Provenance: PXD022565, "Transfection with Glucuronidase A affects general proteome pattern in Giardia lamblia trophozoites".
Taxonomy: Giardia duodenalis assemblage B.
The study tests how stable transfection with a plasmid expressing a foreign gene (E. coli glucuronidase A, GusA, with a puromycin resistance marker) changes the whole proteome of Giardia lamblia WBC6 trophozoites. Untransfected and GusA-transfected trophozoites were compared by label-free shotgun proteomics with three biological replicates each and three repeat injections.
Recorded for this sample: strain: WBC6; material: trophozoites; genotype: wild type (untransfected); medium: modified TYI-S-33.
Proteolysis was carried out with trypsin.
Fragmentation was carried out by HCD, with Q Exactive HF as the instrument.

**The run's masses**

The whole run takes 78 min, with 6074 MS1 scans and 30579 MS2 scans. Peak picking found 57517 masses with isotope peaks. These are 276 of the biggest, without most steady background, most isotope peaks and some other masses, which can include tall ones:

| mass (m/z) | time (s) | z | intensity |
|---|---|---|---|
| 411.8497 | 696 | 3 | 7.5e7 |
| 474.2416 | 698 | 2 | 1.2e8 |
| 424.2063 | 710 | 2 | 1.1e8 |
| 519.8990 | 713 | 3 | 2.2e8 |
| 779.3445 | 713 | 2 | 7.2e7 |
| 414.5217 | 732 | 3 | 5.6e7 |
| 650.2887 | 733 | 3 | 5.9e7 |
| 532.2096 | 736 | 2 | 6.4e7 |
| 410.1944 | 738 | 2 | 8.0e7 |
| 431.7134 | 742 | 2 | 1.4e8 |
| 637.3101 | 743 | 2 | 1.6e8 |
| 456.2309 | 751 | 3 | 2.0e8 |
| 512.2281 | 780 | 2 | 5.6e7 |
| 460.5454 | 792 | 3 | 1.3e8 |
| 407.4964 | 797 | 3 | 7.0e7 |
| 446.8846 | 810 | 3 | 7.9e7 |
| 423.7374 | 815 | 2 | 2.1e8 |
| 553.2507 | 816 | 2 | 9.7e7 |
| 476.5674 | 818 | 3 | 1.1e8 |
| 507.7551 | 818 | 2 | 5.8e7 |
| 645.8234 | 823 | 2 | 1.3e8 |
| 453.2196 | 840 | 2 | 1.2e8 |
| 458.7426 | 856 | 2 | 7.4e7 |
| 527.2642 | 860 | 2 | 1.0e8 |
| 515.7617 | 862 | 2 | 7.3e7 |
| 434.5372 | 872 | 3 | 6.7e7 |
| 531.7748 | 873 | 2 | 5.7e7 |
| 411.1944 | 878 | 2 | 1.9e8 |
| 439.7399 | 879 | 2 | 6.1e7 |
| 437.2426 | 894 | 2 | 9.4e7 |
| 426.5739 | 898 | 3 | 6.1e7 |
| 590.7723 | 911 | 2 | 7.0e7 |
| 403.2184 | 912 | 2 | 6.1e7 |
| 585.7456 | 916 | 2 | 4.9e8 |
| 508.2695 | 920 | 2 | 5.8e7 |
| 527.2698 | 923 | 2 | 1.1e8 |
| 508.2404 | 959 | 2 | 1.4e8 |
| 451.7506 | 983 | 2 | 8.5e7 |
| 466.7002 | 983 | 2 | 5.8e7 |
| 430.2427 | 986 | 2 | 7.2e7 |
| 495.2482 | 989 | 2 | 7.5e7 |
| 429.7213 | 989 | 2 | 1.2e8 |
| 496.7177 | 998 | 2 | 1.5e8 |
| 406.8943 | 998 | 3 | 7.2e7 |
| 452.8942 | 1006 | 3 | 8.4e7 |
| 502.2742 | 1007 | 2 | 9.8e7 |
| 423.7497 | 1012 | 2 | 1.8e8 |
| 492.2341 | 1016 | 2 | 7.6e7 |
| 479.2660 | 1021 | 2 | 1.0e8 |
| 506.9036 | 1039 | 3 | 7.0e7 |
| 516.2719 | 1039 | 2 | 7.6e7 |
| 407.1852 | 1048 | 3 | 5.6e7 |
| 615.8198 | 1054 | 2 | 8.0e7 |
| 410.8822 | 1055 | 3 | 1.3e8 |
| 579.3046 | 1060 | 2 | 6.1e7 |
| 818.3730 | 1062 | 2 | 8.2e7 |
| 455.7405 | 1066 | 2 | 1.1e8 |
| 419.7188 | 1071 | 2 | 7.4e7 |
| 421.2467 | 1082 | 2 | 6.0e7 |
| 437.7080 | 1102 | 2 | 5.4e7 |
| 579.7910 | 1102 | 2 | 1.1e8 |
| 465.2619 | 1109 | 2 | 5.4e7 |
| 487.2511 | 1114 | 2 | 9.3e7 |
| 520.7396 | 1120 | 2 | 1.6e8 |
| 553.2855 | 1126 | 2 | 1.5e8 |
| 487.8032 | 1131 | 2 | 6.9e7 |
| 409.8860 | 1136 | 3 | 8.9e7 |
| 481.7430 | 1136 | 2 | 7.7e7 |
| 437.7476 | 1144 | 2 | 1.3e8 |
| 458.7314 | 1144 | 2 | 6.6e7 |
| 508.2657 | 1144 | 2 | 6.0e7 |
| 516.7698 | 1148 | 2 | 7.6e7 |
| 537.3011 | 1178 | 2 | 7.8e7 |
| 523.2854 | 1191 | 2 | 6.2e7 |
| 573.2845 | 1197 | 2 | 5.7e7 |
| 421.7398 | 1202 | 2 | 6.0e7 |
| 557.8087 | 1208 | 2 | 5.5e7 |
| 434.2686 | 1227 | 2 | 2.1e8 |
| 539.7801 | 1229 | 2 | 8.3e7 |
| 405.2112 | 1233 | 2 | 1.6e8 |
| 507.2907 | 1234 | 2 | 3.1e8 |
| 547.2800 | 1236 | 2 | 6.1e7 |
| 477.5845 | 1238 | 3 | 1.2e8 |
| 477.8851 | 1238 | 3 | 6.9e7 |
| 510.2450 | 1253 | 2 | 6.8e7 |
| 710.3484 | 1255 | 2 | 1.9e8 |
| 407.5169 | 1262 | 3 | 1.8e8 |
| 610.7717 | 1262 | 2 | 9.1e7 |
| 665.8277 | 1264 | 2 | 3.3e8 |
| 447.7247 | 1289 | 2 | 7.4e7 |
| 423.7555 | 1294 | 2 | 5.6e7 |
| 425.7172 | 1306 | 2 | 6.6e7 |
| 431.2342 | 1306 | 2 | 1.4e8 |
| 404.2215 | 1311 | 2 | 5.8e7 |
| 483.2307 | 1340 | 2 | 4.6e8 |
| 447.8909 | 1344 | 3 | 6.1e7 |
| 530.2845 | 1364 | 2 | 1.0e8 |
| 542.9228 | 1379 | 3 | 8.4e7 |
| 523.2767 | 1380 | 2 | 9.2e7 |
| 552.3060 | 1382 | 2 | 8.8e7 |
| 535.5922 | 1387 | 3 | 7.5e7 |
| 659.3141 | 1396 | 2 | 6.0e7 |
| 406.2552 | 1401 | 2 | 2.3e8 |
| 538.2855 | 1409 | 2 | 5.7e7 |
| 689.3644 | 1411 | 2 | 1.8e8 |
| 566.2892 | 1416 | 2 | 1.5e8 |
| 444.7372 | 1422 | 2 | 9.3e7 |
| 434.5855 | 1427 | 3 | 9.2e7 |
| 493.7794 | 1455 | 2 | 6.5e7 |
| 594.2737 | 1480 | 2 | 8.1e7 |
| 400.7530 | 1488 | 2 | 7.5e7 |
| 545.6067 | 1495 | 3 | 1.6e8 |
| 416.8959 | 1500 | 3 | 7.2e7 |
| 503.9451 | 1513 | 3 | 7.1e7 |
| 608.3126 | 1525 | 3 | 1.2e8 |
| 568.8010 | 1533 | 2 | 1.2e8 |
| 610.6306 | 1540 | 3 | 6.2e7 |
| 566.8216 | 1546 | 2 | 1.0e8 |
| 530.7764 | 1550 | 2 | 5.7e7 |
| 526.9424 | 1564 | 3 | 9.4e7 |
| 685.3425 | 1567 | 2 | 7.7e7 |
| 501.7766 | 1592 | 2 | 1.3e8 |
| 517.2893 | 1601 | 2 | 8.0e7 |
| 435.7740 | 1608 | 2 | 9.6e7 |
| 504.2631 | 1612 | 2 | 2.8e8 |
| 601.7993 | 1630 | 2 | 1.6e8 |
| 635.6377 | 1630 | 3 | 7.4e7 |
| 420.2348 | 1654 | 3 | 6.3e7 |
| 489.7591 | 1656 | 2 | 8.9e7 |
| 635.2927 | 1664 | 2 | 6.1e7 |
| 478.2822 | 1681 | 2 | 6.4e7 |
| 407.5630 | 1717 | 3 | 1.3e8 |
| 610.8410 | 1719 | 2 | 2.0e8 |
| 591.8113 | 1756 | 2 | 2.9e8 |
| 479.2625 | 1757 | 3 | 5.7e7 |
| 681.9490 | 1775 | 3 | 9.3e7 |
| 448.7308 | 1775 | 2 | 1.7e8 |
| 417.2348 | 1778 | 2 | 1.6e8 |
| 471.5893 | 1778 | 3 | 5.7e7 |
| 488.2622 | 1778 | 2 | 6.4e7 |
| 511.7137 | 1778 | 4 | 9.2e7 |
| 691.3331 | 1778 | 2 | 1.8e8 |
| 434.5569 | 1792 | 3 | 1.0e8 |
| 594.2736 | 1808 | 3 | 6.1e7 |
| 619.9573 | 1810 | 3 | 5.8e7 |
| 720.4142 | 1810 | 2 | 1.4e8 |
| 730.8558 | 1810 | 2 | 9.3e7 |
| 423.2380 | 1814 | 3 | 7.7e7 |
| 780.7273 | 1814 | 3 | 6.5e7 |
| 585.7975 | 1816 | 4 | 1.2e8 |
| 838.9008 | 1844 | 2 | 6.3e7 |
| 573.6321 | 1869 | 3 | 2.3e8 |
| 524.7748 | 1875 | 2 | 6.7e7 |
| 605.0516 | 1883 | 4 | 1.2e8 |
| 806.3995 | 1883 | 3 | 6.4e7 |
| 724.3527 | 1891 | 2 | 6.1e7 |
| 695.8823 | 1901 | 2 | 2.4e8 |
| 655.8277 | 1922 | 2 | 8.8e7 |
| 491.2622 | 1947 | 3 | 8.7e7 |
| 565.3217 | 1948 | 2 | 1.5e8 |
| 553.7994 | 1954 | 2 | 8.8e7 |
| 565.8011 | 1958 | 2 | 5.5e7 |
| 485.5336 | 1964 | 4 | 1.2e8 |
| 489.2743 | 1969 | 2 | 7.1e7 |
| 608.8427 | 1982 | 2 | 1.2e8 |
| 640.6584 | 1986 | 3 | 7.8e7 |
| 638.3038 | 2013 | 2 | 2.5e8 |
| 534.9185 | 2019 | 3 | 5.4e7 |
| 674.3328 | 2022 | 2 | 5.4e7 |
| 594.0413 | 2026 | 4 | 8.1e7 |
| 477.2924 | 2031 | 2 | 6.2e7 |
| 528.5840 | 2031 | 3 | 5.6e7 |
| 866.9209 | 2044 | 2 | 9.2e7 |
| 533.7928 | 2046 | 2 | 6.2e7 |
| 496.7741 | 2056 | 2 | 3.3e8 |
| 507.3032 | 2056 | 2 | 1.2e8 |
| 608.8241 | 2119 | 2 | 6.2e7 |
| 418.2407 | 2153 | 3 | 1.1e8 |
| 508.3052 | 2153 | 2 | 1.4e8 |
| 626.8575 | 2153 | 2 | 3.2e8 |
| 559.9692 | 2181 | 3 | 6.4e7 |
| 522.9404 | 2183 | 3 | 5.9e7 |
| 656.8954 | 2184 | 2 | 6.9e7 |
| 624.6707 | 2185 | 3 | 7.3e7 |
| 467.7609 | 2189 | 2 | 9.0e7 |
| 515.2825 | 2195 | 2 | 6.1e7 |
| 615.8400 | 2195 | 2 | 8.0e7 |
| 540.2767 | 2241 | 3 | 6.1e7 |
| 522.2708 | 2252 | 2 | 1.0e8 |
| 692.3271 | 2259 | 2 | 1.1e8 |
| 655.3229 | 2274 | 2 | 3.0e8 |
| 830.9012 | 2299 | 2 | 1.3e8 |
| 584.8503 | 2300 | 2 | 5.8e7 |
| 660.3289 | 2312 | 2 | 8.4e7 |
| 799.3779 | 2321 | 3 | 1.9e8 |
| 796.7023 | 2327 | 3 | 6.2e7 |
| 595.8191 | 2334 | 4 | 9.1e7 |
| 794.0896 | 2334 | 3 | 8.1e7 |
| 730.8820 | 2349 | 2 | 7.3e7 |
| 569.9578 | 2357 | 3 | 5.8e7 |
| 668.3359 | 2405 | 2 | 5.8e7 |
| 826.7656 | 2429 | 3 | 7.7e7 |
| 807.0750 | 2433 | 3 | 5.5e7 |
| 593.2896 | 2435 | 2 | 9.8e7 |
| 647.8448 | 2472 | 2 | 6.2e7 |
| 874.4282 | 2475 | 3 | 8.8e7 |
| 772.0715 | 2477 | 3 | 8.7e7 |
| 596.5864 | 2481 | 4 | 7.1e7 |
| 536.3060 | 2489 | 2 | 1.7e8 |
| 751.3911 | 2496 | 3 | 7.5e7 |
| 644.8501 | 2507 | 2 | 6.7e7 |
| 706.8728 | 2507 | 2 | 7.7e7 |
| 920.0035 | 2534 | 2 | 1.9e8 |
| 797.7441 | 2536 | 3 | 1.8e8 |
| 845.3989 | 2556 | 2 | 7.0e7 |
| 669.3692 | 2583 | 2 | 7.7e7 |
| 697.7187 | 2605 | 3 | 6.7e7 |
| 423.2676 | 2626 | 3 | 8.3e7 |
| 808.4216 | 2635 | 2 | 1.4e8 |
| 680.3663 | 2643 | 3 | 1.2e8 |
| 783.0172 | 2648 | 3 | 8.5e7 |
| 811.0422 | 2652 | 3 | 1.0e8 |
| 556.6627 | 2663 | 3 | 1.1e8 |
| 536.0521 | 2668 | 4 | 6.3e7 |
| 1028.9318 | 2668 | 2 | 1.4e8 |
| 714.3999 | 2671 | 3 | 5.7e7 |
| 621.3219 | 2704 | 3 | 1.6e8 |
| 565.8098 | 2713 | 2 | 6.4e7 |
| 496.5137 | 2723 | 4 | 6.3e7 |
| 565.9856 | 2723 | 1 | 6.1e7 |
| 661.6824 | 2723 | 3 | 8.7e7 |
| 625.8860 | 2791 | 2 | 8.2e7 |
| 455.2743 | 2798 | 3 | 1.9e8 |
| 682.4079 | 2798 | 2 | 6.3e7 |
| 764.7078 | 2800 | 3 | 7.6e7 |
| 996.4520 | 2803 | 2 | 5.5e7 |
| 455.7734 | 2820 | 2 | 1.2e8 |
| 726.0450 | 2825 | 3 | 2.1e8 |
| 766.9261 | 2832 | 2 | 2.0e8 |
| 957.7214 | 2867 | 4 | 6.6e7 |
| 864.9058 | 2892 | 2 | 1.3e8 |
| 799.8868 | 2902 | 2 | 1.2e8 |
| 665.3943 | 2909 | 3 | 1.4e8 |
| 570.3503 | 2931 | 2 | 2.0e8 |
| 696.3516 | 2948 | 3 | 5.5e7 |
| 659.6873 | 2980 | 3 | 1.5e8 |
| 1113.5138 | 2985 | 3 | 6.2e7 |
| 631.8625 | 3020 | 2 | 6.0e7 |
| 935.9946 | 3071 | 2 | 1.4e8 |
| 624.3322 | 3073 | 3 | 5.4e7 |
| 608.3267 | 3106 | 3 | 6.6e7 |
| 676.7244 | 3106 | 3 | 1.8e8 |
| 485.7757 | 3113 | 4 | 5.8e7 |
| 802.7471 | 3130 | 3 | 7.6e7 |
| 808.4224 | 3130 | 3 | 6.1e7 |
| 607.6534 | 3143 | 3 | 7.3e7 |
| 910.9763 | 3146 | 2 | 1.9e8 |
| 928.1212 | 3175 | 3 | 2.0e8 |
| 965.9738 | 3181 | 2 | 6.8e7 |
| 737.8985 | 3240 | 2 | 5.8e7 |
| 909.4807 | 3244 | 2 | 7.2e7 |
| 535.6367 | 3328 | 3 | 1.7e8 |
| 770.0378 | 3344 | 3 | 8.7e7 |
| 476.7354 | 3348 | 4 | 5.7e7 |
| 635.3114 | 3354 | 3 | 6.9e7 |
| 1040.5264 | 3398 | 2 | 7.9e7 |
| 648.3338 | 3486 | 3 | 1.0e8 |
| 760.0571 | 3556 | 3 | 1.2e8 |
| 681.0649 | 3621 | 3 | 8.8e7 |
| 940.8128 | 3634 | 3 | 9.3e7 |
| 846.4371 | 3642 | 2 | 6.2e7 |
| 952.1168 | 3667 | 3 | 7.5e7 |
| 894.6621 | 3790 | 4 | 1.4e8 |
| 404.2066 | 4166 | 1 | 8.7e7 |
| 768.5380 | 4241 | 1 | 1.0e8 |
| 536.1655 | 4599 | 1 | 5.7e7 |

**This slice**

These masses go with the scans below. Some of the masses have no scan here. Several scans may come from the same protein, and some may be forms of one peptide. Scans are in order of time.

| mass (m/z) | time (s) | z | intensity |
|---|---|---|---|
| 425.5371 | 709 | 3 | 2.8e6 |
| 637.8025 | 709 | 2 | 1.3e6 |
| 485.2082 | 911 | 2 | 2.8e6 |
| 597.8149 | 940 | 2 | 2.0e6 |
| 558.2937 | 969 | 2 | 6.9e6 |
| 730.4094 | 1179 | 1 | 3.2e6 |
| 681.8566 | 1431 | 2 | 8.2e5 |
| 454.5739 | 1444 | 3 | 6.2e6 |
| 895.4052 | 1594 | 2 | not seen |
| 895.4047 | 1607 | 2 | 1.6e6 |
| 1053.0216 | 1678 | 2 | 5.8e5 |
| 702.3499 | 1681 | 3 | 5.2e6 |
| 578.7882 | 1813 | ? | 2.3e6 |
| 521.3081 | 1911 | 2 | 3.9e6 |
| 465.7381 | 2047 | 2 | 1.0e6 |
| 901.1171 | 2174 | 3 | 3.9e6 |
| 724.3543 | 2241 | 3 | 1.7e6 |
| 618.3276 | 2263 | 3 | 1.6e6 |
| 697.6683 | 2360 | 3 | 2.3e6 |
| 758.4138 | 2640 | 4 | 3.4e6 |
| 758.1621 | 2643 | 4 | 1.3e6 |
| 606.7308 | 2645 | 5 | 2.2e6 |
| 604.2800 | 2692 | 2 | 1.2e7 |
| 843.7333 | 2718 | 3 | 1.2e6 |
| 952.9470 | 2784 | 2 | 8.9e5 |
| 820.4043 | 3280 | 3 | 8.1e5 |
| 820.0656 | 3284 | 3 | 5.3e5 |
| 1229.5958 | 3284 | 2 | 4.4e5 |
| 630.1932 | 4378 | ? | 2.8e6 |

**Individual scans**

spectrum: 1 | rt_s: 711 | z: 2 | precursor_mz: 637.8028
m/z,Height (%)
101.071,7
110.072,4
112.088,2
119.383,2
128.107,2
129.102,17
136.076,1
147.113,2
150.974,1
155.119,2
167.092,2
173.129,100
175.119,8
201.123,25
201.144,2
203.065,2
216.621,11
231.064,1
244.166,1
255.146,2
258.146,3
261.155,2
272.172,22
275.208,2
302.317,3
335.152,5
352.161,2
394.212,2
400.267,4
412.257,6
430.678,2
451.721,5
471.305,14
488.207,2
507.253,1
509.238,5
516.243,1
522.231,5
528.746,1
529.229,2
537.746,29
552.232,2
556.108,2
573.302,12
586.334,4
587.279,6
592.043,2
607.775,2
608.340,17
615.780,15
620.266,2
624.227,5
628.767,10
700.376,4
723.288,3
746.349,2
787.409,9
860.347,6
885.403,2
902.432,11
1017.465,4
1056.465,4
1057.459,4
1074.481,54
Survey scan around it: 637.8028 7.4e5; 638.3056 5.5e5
Matched peaks: imm R-NH3 (112.09), a2 (173.13), y1 (175.12), b2 (201.12), int DS (203.07), int DD (231.06), y2-NH3 (255.15), b3 (258.15), y2 (272.17), y7 2+ (394.21), y3 (400.27), y8 2+ (451.72), y4 (471.31), b5 (488.21), y9 2+ (509.24), y10-H2O 2+ (528.75), y10-NH3 2+ (529.23), y10 2+ (537.75), y5 (586.33), y11 2+ (587.28), y6 (700.38), y7 (787.41), y8-NH3 (885.40), y8 (902.43), y9 (1017.47), y10-H2O (1056.47), y10-NH3 (1057.46), y10 (1074.48)
Best hit: TVGDDSNDAKPR
How sure: 0.99

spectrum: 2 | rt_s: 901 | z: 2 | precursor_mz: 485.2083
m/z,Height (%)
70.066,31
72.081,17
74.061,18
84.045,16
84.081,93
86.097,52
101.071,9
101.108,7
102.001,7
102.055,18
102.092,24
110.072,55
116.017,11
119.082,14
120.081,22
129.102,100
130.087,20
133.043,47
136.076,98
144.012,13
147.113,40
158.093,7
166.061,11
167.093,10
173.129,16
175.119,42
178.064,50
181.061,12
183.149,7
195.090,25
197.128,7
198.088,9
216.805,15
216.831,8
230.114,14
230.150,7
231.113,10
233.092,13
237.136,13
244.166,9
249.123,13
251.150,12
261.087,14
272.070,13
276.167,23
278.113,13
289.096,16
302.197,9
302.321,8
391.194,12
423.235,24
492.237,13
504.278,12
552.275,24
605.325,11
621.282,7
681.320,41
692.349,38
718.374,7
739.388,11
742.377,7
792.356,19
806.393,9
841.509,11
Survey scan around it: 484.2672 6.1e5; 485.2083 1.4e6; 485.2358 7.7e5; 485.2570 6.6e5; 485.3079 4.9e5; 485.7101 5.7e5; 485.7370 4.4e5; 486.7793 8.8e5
Matched peaks: imm T (74.06), imm E-H2O (84.05), imm Q (101.07), imm E (102.06), imm F (120.08), a1 (133.04), y1-NH3 (158.09), y1 (175.12), b2-NH3 (272.07), y2 (276.17), b2 (289.10), y3 (423.24), y4 (552.28), y5 (681.32), y6-NH3 (792.36)
Best hit: C[Carbamidomethyl]QEEFTR
How sure: 0.99
From: V-type proton ATPase subunit C (QR46_2961, A0A132NSH9)

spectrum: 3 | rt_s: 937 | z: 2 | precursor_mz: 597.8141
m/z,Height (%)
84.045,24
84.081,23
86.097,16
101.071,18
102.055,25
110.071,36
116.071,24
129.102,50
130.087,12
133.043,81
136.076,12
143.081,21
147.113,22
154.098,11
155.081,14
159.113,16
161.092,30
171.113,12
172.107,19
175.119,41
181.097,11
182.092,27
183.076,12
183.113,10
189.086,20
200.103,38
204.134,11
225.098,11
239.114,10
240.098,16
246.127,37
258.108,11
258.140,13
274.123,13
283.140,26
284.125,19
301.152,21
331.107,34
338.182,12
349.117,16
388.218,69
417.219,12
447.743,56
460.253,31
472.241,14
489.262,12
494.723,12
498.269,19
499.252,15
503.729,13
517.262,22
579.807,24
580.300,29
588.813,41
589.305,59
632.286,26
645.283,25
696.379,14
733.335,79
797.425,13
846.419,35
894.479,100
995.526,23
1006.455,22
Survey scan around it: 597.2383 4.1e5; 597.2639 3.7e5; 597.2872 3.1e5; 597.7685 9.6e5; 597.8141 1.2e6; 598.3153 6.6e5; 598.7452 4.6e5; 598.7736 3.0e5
Matched peaks: imm E-H2O (84.05), a1 (101.07), imm E (102.06), imm H (110.07), a2 (172.11), y1 (175.12), b2-H2O (182.09), b2-NH3 (183.08), b2 (200.10), b3-H2O (283.14), b3-NH3 (284.13), b3 (301.15), int TVH (338.18), y8 2+ (447.74), y4 (460.25), y9-H2O 2+ (489.26), y9 2+ (498.27), b5 (499.25), p-H2O 2+ (588.81), p-NH3 2+ (589.31), y6 (696.38), y7 (797.43), y8 (894.48), y9 (995.53)
Best hit: QATPTVHGVER
How sure: 0.99
Another precursor seems to contribute: STC[Carbamidomethyl]LTDEPSGK, charge 2, m/z 597.77; its peaks: y1 (147.11), b2 (189.09), y2 (204.13), b3 (349.12), y4 (388.22), y5 (517.26), y6 (632.29), y7 (733.34), y8 (846.42), y9 (1006.46)

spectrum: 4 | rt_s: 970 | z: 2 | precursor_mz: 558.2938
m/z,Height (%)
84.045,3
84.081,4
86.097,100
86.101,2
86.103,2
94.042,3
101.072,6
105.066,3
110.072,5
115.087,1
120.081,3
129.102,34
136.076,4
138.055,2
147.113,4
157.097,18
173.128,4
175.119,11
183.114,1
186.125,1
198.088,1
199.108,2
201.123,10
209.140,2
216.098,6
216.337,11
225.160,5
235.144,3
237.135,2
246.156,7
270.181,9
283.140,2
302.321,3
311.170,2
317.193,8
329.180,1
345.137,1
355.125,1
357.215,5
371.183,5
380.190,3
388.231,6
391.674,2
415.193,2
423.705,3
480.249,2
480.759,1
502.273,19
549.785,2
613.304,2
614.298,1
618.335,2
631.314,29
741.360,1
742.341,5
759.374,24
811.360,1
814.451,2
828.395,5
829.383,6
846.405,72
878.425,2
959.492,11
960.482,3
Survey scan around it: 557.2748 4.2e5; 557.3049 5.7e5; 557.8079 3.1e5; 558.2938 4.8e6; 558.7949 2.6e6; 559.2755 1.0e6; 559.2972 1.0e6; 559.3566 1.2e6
Matched peaks: imm E-H2O (84.05), imm L/I (86.10), imm Q (101.07), a2 (129.10), b2 (157.10), int IS-CO (173.13), y1 (175.12), int IS-H2O (183.11), int SQ-H2O (198.09), int IS (201.12), int SQ (216.10), y2 (246.16), b3 (270.18), int ISQ-H2O (311.17), y3 (317.19), int ISQ (329.18), b4 (357.22), y7-H2O 2+ (371.18), y7 2+ (380.19), y4 (388.23), y8-NH3 2+ (415.19), y8 2+ (423.71), y9 2+ (480.25), y5 (502.27), p-NH3 2+ (549.79), y6-H2O (613.30), y6 (631.31), y7-H2O (741.36), y7-NH3 (742.34), y7 (759.37), y8-H2O (828.40), y8-NH3 (829.38), y8 (846.41), y9 (959.49)
Best hit: GVISQENAAAR
How sure: 0.99

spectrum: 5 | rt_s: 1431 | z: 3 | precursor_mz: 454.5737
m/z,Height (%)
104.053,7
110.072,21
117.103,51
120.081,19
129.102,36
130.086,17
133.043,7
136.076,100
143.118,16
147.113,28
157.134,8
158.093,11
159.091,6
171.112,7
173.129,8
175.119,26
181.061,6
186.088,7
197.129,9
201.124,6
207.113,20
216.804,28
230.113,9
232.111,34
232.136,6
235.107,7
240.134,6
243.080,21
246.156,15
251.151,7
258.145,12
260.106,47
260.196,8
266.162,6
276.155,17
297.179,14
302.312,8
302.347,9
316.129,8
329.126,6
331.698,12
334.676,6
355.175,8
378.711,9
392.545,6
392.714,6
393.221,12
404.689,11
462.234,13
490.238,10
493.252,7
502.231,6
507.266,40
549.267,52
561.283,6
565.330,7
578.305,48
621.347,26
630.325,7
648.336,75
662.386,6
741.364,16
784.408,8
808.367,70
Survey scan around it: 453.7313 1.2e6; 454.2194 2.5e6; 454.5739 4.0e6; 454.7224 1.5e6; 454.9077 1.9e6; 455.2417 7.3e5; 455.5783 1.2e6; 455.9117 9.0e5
Matched peaks: imm H (110.07), imm F (120.08), imm Y (136.08), y1-NH3 (158.09), y1 (175.12), y2 (246.16), b2 (266.16), b8 2+ (392.71), y3 (393.22), y4-NH3 (490.24), y4 (507.27), y5-NH3 (561.28), y5 (578.31), b7 (621.35), y6 (741.36), b8 (784.41)
Best hit: KHGGIGAYANFAR
How sure: 0.99
Another precursor seems to contribute: VC[Carbamidomethyl]VSWEK, charge 2, m/z 454.22; its peaks: y1 (147.11), b2 (260.11), y2 (276.16), y3 (462.23), y4 (549.27), y5 (648.34), y6 (808.37)

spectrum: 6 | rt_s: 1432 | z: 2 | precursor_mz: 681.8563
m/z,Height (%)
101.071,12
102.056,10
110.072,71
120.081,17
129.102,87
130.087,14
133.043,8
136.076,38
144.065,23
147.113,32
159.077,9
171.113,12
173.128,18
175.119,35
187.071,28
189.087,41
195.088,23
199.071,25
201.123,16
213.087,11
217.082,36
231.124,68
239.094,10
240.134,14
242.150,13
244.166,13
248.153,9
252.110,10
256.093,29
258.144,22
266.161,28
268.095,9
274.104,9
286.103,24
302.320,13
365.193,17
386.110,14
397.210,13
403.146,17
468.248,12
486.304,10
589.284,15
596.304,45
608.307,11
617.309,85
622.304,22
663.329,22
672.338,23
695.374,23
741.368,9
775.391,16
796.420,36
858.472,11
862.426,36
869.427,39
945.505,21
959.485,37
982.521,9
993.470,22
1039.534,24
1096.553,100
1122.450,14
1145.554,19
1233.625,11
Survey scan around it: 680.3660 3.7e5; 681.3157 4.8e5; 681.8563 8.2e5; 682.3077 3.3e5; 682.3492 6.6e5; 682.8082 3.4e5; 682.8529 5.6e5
Matched peaks: imm H (110.07), imm F (120.08), imm Y (136.08), y1 (175.12), int IGA (242.15), b2-H2O (248.15), int HGG (252.11), b2 (266.16), int HGGI (365.19), y12 2+ (617.31), y6 (741.37), y8 (869.43), y10 (1039.53), y11 (1096.55)
Best hit: KHGGIGAYANFAR via the M+1 peak
How sure: 0.99

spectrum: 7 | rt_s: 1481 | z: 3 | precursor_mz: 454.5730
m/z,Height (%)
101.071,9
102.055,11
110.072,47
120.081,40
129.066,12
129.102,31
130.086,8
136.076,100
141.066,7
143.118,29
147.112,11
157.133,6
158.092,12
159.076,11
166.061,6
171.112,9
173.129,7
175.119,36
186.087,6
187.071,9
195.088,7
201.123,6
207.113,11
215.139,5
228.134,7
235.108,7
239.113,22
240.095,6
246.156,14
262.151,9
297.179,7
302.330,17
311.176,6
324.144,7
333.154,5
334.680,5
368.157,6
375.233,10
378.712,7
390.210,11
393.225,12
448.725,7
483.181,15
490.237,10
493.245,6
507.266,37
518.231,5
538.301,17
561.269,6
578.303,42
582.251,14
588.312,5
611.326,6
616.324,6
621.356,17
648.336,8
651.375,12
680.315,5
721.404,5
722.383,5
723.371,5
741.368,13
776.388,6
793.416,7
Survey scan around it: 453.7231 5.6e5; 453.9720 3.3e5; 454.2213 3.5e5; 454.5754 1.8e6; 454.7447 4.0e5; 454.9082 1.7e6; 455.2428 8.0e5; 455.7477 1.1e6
The same precursor as scan 5. The peaks in common include that scan's y1, y2, y3, y4, y5 and y6.
Matched peaks: int GA-CO (101.07), imm H (110.07), imm F (120.08), int GA (129.07), imm Y (136.08), int GI-CO (143.12), y1-NH3 (158.09), int GI (171.11), y1 (175.12), int AN (186.09), int HG (195.09), int AY-CO (207.11), int GGI (228.13), int AY (235.11), y2 (246.16), b7 2+ (311.18), int ANF (333.15), y3 (393.23), y4-NH3 (490.24), y4 (507.27), y5 (578.30), y6 (741.37)
Best hit: KHGGIGAYANFAR
How sure: 0.99

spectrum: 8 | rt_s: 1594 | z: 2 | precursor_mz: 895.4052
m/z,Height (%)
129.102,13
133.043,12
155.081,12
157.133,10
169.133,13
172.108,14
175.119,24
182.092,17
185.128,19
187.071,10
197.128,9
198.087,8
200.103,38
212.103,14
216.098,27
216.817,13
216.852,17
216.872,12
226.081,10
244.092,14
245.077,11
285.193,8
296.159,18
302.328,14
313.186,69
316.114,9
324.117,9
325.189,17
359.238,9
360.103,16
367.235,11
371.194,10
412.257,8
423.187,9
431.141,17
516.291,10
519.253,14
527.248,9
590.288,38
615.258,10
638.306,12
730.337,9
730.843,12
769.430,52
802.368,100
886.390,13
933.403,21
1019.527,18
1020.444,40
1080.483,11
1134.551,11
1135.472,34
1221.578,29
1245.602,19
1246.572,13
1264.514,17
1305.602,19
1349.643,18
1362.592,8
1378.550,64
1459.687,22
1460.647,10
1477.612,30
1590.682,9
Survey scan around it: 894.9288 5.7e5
Matched peaks: int AL-CO (157.13), a2 (172.11), y1 (175.12), b2-H2O (182.09), int AL (185.13), int DA (187.07), int SQ-H2O (198.09), b2 (200.10), int SQ (216.10), int NE-H2O (226.08), int NE (244.09), int ED (245.08), a3 (285.19), b3-NH3 (296.16), b3 (313.19), b4 (412.26), y4 (519.25), y5 (590.29), b6-NH3 (638.31), y7 (802.37), p-H2O 2+ (886.39), y8 (933.40), y9 (1020.44), y10 (1135.47), y11 (1264.51), y12 (1378.55), y13 (1477.61), y14 (1590.68)
Best hit: QALVNEDSMPDASQER
How sure: 0.99

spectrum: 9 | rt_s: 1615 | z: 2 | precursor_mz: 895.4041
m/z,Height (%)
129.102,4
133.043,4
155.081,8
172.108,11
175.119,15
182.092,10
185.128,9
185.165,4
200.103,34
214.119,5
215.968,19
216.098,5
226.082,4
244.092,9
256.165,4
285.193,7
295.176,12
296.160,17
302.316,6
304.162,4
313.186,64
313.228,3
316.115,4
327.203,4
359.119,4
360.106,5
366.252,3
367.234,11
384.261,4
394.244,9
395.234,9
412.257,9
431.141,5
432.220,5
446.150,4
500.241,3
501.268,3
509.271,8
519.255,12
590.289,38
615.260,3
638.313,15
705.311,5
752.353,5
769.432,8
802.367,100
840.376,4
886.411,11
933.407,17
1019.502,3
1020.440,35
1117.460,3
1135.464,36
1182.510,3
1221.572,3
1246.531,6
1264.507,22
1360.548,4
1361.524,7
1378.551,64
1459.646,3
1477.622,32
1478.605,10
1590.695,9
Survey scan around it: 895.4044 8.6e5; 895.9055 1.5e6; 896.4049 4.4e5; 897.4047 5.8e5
Same precursor as scan 8 and at about the same time. Shared peaks include that scan's y7, y8, y9, y10, y11, y12, y13 and y14.
Matched peaks: a2 (172.11), y1 (175.12), b2-H2O (182.09), int AL (185.13), b2 (200.10), int VN (214.12), int SQ (216.10), int NE-H2O (226.08), int NE (244.09), a3 (285.19), b3-H2O (295.18), b3-NH3 (296.16), y2 (304.16), b3 (313.19), int LVN (327.20), int NED (359.12), a4 (384.26), b4-H2O (394.24), b4-NH3 (395.23), b4 (412.26), y3 (432.22), int NEDS (446.15), b5-NH3 (509.27), y4 (519.26), y5 (590.29), b6-NH3 (638.31), y6 (705.31), b7-H2O (752.35), y7 (802.37), b8-NH3 (840.38), y8 (933.41), y9 (1020.44), y10-H2O (1117.46), y10 (1135.46), b11-H2O (1182.51), y11 (1264.51), y12-H2O (1360.55), y12-NH3 (1361.52), y12 (1378.55), y13 (1477.62), y14 (1590.70)
Best hit: QALVNEDSMPDASQER
How sure: 0.99

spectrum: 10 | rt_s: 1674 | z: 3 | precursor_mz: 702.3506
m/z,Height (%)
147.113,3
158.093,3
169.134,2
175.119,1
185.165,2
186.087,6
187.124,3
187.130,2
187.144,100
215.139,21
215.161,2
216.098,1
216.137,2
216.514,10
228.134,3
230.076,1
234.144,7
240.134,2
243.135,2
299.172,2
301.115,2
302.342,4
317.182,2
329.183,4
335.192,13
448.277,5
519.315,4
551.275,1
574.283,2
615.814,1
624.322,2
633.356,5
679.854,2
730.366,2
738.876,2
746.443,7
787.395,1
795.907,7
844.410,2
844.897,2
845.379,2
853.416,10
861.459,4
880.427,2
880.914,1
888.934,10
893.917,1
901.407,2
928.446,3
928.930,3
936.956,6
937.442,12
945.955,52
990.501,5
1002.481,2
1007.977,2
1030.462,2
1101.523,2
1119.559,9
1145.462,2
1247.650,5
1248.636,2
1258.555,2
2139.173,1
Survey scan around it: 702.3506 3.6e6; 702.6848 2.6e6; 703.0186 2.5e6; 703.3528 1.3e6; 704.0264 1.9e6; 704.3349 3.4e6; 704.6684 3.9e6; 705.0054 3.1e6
Matched peaks: y1 (147.11), int NA-CO (158.09), int NA (186.09), a2 (187.14), b2 (215.14), int NT (216.10), y2-H2O (216.14), int LN (228.13), int DN (230.08), y2 (234.14), int LNA (299.17), int NAD (301.12), y6 2+ (317.18), b3 (329.18), y3 (335.19), y4 (448.28), y5 (519.32), y10-H2O 2+ (551.28), y11-NH3 2+ (615.81), y11 2+ (624.32), y6 (633.36), y12-NH3 2+ (679.85), y13-NH3 2+ (730.37), y13 2+ (738.88), y7 (746.44), y14-NH3 2+ (787.40), y14 2+ (795.91), y15-H2O 2+ (844.41), y15-NH3 2+ (844.90), y15 2+ (853.42), y8 (861.46), y16-NH3 2+ (880.43), y16 2+ (888.93), y17-H2O 2+ (936.96), y17-NH3 2+ (937.44), y17 2+ (945.96), y9 (990.50), y18 2+ (1002.48), y10-H2O (1101.52), y10 (1119.56), y11 (1247.65)
Best hit: TLNADNTQKEEDLNALTSK
How sure: 0.99

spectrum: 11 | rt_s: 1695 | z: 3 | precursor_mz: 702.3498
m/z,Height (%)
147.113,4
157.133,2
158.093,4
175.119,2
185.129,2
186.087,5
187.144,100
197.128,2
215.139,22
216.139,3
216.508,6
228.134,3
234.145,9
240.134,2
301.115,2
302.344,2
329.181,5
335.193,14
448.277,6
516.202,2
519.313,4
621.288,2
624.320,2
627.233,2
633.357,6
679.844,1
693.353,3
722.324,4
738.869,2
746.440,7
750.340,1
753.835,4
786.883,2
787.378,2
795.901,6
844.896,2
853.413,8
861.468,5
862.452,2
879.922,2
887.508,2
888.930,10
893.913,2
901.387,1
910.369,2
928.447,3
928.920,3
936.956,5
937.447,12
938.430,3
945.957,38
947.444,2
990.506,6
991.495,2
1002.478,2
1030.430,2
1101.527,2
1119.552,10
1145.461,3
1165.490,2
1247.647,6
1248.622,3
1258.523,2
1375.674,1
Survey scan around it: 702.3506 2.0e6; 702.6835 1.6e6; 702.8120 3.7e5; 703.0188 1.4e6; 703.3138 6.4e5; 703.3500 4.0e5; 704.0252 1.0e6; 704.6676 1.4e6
The same precursor as scan 10 and at about the same time. Shared peaks include that scan's y8, y9, y10, y11, y14 2+, y15 2+, y16 2+ and y17 2+.
Matched peaks: y1 (147.11), int AL-CO (157.13), int NA-CO (158.09), int AL (185.13), int NA (186.09), a2 (187.14), b2-H2O (197.13), b2 (215.14), int LN (228.13), y2 (234.15), int NAD (301.12), b3 (329.18), y3 (335.19), y4 (448.28), y5 (519.31), y6 (633.36), y12-NH3 2+ (679.84), y7 (746.44), y14 2+ (795.90), y15-NH3 2+ (844.90), y15 2+ (853.41), y8 (861.47), y16-H2O 2+ (879.92), y16 2+ (888.93), y17-H2O 2+ (936.96), y17-NH3 2+ (937.45), y17 2+ (945.96), y9 (990.51), y10 (1119.55), y11 (1247.65)
Best hit: TLNADNTQKEEDLNALTSK
How sure: 0.99

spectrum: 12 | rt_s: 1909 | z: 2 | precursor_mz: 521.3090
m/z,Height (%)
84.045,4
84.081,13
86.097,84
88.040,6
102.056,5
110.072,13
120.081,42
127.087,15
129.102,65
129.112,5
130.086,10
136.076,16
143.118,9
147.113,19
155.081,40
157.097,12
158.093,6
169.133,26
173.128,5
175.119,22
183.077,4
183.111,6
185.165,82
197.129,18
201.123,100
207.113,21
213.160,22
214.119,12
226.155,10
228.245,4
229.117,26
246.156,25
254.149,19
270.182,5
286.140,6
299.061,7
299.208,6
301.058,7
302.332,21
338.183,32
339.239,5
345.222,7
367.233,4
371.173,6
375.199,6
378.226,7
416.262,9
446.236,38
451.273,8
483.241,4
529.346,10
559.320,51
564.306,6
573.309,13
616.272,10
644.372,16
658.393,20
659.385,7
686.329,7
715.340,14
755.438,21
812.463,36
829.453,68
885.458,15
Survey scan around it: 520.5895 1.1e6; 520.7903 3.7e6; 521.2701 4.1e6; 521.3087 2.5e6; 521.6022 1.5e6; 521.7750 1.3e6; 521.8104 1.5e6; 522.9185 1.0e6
Matched peaks: imm Q-NH3 (84.05), imm L/I (86.10), imm D (88.04), imm R (129.11), y1-NH3 (158.09), y1 (175.12), a2 (185.17), b2 (213.16), b3 (270.18), y3 (345.22), y4 (416.26), y5 (529.35), y6 (644.37), y8 (829.45)
Best hit: LVGQDLAGLR
How sure: 0.90
Another precursor seems to contribute: DLGPVIAEAR, charge 2, m/z 520.79; its peaks: b2 (229.12), y2 (246.16), b3 (286.14), y3 (375.20), y4 (446.24), y5 (559.32), y6 (658.39), y7 (755.44), y8 (812.46)

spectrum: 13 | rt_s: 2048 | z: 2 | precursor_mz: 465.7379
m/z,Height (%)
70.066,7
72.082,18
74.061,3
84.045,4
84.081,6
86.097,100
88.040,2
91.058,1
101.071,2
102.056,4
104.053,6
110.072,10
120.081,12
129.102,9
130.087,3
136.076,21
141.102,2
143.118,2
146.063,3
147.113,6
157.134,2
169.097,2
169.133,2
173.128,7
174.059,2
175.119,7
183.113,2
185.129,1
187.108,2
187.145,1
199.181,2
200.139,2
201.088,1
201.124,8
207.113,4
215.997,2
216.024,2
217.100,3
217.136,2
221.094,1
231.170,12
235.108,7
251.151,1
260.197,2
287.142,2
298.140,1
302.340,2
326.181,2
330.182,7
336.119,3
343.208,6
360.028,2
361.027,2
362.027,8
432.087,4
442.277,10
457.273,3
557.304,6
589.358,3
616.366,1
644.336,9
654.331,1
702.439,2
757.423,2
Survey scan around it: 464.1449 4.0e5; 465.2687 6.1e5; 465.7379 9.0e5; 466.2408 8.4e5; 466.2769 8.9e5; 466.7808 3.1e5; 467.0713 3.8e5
Matched peaks: imm P (70.07), imm V (72.08), imm L/I (86.10), imm D (88.04), imm M (104.05), int PA-CO (141.10), a1 (146.06), int PA (169.10), int LS-CO (173.13), b1 (174.06), y1 (175.12), int LS-H2O (183.11), int LS (201.12), b2 (287.14), y3-NH3 (326.18), y3 (343.21), y4 (442.28), y5 (557.30), y6 (644.34), y7 (757.42)
Best hit: [Acetyl]-MLSDVPAR
How sure: 0.99

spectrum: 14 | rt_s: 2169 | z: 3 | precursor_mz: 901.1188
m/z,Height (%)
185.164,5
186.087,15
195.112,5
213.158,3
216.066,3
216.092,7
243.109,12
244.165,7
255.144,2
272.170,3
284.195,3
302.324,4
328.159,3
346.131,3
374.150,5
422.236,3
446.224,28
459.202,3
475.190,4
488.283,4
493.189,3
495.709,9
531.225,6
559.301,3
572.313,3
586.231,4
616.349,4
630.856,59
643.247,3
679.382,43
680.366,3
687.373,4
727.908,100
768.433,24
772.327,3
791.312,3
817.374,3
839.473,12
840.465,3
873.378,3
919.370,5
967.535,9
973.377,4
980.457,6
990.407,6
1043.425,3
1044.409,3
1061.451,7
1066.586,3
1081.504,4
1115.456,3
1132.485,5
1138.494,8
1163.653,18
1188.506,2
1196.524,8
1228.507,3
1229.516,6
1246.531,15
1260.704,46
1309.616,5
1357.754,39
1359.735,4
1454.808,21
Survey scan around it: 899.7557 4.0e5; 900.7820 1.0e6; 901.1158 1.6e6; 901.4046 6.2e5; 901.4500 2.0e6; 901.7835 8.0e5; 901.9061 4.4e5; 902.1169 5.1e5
Matched peaks: b2 (186.09), int PP (195.11), b3 (243.11), y2-NH3 (255.14), y2 (272.17), int AAAN (328.16), b4 (374.15), int PPVQ (422.24), b5 (475.19), int PPPPV (488.28), y6 (572.31), b7-NH3 (586.23), y13 2+ (630.86), b8-NH3 (643.25), y14 2+ (679.38), y15 2+ (727.91), y8 (768.43), b9 (791.31), y9 (839.47), b10 (919.37), y10 (967.54), b11-NH3 (973.38), b11 (990.41), b12-H2O (1043.43), b12-NH3 (1044.41), b12 (1061.45), y11 (1066.59), b13-NH3 (1115.46), b13 (1132.49), y12 (1163.65), b14-H2O (1228.51), b14-NH3 (1229.52), b14 (1246.53), y13 (1260.70), y14 (1357.75), y15 (1454.81)
Best hit: NAGMTGAGMQAAANPPPPVQAPVSAAAPR via the M+1 peak
How sure: 0.99

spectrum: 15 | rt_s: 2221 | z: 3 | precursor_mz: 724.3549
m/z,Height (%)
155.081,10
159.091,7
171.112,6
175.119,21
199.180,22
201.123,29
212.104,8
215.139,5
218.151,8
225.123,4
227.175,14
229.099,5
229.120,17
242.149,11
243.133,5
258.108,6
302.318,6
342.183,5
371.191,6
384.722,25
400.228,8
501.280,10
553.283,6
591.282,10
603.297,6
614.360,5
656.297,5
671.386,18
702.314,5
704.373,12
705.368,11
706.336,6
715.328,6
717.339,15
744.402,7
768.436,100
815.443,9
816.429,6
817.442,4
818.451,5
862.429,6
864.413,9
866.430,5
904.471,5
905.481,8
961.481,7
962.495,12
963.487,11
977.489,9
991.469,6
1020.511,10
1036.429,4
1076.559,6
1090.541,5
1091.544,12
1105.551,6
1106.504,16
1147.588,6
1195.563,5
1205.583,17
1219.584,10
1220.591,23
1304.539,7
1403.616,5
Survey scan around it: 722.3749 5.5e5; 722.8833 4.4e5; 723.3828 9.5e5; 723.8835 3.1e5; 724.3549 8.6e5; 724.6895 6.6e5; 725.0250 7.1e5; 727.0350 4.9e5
Matched peaks: imm W (159.09), y1 (175.12), y7 2+ (384.72), y3 (400.23), y4 (501.28), y5 (614.36), y6 (671.39), b12 2+ (702.31), y7 (768.44), b8 (1036.43), b11 (1304.54), b12 (1403.62)
Best hit: FKENWDTDGPNVPGITPQR
How sure: 0.90

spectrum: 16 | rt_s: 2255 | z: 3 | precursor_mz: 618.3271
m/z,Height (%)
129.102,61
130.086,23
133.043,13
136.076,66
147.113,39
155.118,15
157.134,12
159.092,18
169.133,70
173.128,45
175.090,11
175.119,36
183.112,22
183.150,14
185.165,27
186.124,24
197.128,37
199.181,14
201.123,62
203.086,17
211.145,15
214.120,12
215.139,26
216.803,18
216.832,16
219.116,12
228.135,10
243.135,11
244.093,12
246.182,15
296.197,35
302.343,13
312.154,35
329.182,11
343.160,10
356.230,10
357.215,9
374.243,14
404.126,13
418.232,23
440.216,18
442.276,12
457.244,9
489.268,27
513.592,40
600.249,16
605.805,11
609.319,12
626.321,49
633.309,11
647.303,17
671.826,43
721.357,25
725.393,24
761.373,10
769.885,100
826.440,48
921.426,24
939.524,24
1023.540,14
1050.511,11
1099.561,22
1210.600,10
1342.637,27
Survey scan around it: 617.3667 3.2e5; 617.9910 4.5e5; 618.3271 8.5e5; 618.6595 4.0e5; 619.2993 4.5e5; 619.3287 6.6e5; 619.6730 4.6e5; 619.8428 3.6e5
Matched peaks: y1-H2O (129.10), y1-NH3 (130.09), imm C(cam) (133.04), y1 (147.11), int PV-CO (169.13), a2 (173.13), b2-H2O (183.11), int LP-CO (183.15), int PV (197.13), b2 (201.12), int LP (211.15), int LT (215.14), int QV (228.14), int DQ (244.09), y2 (246.18), b3-H2O (296.20), int PVD (312.15), int VDQ (343.16), y3-H2O (356.23), y3-NH3 (357.22), y3 (374.24), int DQC[Carbamidomethyl] (404.13), int PVDQ (440.22), y4 (489.27), y13 3+ (513.59), y10-NH3 2+ (605.81), y5 (626.32), y11 2+ (671.83), y12 2+ (721.36), y6 (725.39), y13-NH3 2+ (761.37), y13 2+ (769.89), y7 (826.44), y8 (939.52), y9 (1099.56), y10-NH3 (1210.60), y11 (1342.64)
Best hit: LSLPVDQC[Carbamidomethyl]LTVHDQVK via the M+1 peak
How sure: 0.99
From: V-type proton ATPase subunit C (QR46_2961, A0A132NSH9)

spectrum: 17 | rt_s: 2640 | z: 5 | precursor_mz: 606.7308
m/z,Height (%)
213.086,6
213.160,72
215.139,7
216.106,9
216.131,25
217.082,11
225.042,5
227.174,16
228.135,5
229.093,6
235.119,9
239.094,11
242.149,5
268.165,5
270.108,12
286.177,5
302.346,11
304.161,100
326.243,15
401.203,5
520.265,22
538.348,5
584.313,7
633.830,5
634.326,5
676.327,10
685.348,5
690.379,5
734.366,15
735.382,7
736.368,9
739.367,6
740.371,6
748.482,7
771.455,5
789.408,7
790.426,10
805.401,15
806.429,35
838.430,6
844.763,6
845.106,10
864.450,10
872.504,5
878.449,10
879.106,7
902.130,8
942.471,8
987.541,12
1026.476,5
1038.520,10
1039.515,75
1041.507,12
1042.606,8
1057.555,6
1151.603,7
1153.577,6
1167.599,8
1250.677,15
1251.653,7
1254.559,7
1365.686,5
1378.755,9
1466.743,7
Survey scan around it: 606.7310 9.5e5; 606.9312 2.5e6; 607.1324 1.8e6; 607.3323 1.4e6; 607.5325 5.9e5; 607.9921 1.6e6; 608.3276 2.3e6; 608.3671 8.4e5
Matched peaks: int DP (213.09), b2 (213.16), int TL (215.14), int TD (217.08), int IL (227.17), int PH (235.12), int AVA (242.15), int LAT-H2O (268.17), int LAT (286.18), y2 (304.16), b3 (326.24), int LATD (401.20), y9 2+ (520.27), b11 2+ (584.31), y12 2+ (690.38), y6 (734.37), y14 2+ (790.43), y7 (805.40), y22 3+ (806.43), y23 3+ (844.76), y24 3+ (878.45), y25 3+ (902.13), y8 (942.47), b19-NH3 2+ (987.54), y9 (1039.52), y21-H2O 2+ (1151.60), b11 (1167.60)
Best hit: VILATDPDADRIAVAELVKPHATTLDER
How sure: 0.90

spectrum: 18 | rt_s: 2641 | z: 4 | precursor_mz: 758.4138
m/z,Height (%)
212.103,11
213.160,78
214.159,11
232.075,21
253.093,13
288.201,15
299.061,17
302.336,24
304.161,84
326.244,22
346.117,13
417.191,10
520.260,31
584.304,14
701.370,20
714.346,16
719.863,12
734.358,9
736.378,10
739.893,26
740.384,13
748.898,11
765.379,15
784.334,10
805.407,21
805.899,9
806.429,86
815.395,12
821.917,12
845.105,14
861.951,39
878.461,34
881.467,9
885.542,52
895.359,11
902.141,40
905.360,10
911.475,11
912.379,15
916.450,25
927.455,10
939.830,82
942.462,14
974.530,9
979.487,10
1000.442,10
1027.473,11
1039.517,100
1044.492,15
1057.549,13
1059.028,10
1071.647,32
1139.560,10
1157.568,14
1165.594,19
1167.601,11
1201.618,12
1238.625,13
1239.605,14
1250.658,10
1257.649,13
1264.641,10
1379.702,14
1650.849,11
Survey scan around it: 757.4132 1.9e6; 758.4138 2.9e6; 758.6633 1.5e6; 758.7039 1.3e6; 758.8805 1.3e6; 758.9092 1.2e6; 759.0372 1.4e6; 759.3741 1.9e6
Matched peaks: b2 (213.16), y2 (304.16), b3 (326.24), y9 2+ (520.26), b11 2+ (584.30), y7 (805.41), y22 3+ (806.43), y24 3+ (878.46), y25 3+ (902.14), y26 3+ (939.83), y8 (942.46), y9 (1039.52), b11 (1167.60), y23-H2O 2+ (1257.65)
Best hit: VILATDPDADRIAVAELVKPHATTLDER via the M+1 peak
How sure: 0.90

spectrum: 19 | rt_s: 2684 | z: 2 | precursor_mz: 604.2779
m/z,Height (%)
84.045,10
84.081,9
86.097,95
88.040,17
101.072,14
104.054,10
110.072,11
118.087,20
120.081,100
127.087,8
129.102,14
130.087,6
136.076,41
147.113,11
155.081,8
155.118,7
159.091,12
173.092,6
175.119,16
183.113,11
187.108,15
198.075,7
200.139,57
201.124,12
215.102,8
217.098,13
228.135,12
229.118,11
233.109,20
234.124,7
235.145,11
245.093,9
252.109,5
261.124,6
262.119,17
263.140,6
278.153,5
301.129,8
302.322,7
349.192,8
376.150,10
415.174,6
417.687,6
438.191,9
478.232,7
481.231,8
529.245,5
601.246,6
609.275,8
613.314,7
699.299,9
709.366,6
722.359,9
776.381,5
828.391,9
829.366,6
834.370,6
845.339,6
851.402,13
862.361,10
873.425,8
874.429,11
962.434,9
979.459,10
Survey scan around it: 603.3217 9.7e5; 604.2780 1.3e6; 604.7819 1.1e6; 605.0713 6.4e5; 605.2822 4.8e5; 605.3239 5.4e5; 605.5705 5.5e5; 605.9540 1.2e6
Matched peaks: imm L/I (86.10), imm D (88.04), imm H (110.07), y1 (118.09), imm F (120.08), imm Y (136.08), imm W (159.09), int ID-CO (201.12), y2-H2O (215.10), int ID (229.12), y2 (233.11), a2 (234.12), b2-NH3 (245.09), int NH (252.11), b2 (262.12), int NW (301.13), int NWN (415.17), int WNH (438.19), b5 (699.30), a6 (834.37), b6-NH3 (845.34), b6 (862.36)
Best hit: FNWNHYIDV
How sure: 0.99

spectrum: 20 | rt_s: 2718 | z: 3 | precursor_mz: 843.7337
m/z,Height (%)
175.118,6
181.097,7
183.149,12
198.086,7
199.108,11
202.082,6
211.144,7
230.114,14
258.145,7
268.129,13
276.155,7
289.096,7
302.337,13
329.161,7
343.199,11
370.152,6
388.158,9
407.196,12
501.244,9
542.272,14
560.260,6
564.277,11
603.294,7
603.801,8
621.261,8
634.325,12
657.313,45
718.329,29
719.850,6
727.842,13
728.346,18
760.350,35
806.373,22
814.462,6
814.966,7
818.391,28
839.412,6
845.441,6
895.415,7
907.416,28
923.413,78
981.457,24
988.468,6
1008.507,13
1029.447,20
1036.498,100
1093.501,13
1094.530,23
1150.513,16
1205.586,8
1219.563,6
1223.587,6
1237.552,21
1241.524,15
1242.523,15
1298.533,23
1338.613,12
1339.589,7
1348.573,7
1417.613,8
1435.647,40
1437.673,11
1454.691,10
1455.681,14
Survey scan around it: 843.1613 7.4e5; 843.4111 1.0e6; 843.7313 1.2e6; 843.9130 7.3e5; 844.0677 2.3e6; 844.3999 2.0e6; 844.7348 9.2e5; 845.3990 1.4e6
Matched peaks: y5 (634.33), b8 (907.42), y19 2+ (1036.50), b11 (1205.59), y11-H2O (1219.56)
Best hit: ENITAYTNAINSLDSSNSEINMK
How sure: 0.40
Not ruled out: TRYGDC[Carbamidomethyl]LGSRLIDEC[Carbamidomethyl]VAAETSR [0.05]; something unlisted [0.55]
From: Uncharacterized protein (QR46_0306, A0A132P096), if the peptide is right

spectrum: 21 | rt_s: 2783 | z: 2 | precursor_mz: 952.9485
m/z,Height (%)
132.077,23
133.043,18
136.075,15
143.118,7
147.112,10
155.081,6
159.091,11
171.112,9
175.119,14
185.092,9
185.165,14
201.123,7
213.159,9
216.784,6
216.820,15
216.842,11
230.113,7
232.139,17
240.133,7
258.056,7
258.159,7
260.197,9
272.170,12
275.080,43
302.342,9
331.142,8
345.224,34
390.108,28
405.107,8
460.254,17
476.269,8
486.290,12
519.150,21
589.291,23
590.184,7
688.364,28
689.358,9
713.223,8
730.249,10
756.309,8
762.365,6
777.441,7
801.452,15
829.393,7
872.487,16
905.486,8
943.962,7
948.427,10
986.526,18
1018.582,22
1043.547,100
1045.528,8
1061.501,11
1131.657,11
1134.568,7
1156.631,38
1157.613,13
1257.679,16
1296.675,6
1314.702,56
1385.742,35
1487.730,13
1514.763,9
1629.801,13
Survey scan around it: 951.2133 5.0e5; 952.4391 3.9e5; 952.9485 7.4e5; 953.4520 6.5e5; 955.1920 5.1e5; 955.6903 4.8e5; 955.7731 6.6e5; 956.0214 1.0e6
Matched peaks: imm C(cam) (133.04), int IG-CO (143.12), int IG (171.11), y1 (175.12), int IV-CO (185.17), int IV (213.16), int AGT (230.11), y2 (232.14), b2-NH3 (258.06), b2 (275.08), y3 (345.22), b3 (390.11), int C[Carbamidomethyl]DE (405.11), y4 (460.25), b4 (519.15), y5 (589.29), b5 (590.18), y6 (688.36), b7-H2O (730.25), y7 (801.45), y8 (872.49), y9 (986.53), y10 (1043.55), y11 (1156.63), y12 (1257.68), y13-H2O (1296.68), y13 (1314.70), y14 (1385.74), y15 (1514.76), y16 (1629.80)
Best hit: NC[Carbamidomethyl]DEAGTIGNAIVEDLGR via the M+1 peak
How sure: 0.90

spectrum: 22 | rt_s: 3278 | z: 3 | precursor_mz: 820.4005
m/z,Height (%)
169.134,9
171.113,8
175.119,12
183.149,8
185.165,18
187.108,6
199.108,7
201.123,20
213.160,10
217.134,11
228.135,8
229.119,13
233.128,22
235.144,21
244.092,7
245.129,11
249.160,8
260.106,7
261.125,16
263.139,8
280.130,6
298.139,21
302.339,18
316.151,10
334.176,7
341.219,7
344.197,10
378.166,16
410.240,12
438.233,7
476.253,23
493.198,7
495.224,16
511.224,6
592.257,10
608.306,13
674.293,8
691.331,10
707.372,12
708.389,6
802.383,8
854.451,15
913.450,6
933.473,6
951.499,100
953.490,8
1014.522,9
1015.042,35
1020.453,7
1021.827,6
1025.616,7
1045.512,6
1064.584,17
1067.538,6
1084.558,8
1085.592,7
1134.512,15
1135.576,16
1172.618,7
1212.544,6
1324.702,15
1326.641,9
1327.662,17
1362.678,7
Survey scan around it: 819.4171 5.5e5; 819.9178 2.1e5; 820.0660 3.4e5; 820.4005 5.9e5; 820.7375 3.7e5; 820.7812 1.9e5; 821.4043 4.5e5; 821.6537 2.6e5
Matched peaks: a2 (235.14), b2-H2O (245.13), b2 (263.14), int PFV (344.20), b3 (378.17), y8 2+ (476.25), y4 (495.22), b5 (592.26), y5 (608.31), b6 (691.33), y6 (707.37), y7 (854.45), y8 (951.50), b9 (1020.45), y9 (1064.58), y11 (1324.70)
Best hit: VYDVDVEAENPYLPFVLC[Carbamidomethyl]STK via the M+1 peak
How sure: 0.98
From: V-type proton ATPase subunit C (QR46_2961, A0A132NSH9)

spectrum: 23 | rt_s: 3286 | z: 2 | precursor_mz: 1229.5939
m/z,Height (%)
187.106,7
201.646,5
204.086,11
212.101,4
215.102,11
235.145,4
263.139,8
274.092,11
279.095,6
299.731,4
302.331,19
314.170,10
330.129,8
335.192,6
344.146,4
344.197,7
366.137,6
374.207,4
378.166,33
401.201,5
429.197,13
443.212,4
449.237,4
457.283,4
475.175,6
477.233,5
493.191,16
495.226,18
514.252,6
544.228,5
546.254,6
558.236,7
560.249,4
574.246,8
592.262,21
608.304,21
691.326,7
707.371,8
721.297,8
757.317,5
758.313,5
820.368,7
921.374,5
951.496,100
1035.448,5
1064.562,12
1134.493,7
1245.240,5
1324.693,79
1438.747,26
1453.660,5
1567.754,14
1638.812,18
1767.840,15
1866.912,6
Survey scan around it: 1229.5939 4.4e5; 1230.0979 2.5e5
Matched peaks: int DV-CO (187.11), int NP (212.10), int DV (215.10), a2 (235.15), b2 (263.14), int YD (279.10), int VDV (314.17), int DVD (330.13), y3 (335.19), int DVE (344.15), int PFV (344.20), int PYL (374.21), b3 (378.17), int DVDV (429.20), int VDVE (443.21), a4 (449.24), int LPFV (457.28), b4 (477.23), int YDVD (493.19), y4 (495.23), b5-H2O (574.25), b5 (592.26), y5 (608.30), b6 (691.33), y6 (707.37), b7 (820.37), y8 (951.50), y9 (1064.56), b10 (1134.49), y11 (1324.69), y12 (1438.75), y13 (1567.75), y14 (1638.81), y15 (1767.84), y16 (1866.91)
Best hit: VYDVDVEAENPYLPFVLC[Carbamidomethyl]STK
How sure: 0.99
From: V-type proton ATPase subunit C (QR46_2961, A0A132NSH9)

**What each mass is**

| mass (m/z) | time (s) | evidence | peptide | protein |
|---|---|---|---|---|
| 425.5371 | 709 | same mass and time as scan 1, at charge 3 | TVGDDSNDAKPR | - |
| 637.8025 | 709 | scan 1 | TVGDDSNDAKPR | - |
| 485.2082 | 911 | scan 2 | C[Carbamidomethyl]QEEFTR | V-type proton ATPase subunit C (A0A132NSH9) |
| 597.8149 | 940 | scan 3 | QATPTVHGVER | - |
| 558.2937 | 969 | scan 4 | GVISQENAAAR | - |
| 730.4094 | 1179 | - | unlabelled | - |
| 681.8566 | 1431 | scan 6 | KHGGIGAYANFAR via the M+1 peak | - |
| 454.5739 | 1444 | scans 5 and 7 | KHGGIGAYANFAR | - |
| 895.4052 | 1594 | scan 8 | QALVNEDSMPDASQER | - |
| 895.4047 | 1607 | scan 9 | QALVNEDSMPDASQER | - |
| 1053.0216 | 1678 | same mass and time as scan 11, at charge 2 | TLNADNTQKEEDLNALTSK | - |
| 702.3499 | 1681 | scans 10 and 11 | TLNADNTQKEEDLNALTSK | - |
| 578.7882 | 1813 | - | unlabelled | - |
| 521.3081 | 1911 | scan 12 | LVGQDLAGLR | - |
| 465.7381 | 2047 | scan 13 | [Acetyl]-MLSDVPAR | - |
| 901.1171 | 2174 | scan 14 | NAGMTGAGMQAAANPPPPVQAPVSAAAPR via the M+1 peak | - |
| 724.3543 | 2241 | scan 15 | FKENWDTDGPNVPGITPQR | - |
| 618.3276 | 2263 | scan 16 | LSLPVDQC[Carbamidomethyl]LTVHDQVK via the M+1 peak | V-type proton ATPase subunit C (A0A132NSH9) |
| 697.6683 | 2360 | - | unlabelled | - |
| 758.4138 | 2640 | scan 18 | VILATDPDADRIAVAELVKPHATTLDER via the M+1 peak | - |
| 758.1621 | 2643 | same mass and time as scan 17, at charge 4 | VILATDPDADRIAVAELVKPHATTLDER | - |
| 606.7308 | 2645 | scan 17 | VILATDPDADRIAVAELVKPHATTLDER | - |
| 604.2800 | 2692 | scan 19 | FNWNHYIDV | - |
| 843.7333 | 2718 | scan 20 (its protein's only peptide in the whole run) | ENITAYTNAINSLDSSNSEINMK (only a guess) | Uncharacterized protein (A0A132P096), if the peptide is right (rests on one peptide) |
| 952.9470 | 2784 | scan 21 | NC[Carbamidomethyl]DEAGTIGNAIVEDLGR via the M+1 peak | - |
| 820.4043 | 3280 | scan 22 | VYDVDVEAENPYLPFVLC[Carbamidomethyl]STK via the M+1 peak | V-type proton ATPase subunit C (A0A132NSH9) |
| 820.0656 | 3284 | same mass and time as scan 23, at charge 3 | VYDVDVEAENPYLPFVLC[Carbamidomethyl]STK | V-type proton ATPase subunit C (A0A132NSH9) |
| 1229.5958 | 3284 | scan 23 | VYDVDVEAENPYLPFVLC[Carbamidomethyl]STK | V-type proton ATPase subunit C (A0A132NSH9) |
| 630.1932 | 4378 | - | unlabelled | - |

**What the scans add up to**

- Scans 2, 16, 22 and 23: 3 peptides of V-type proton ATPase subunit C (QR46_2961, A0A132NSH9). These scans cover residues 125-140, 210-216 and 466-486 of its 496 residues.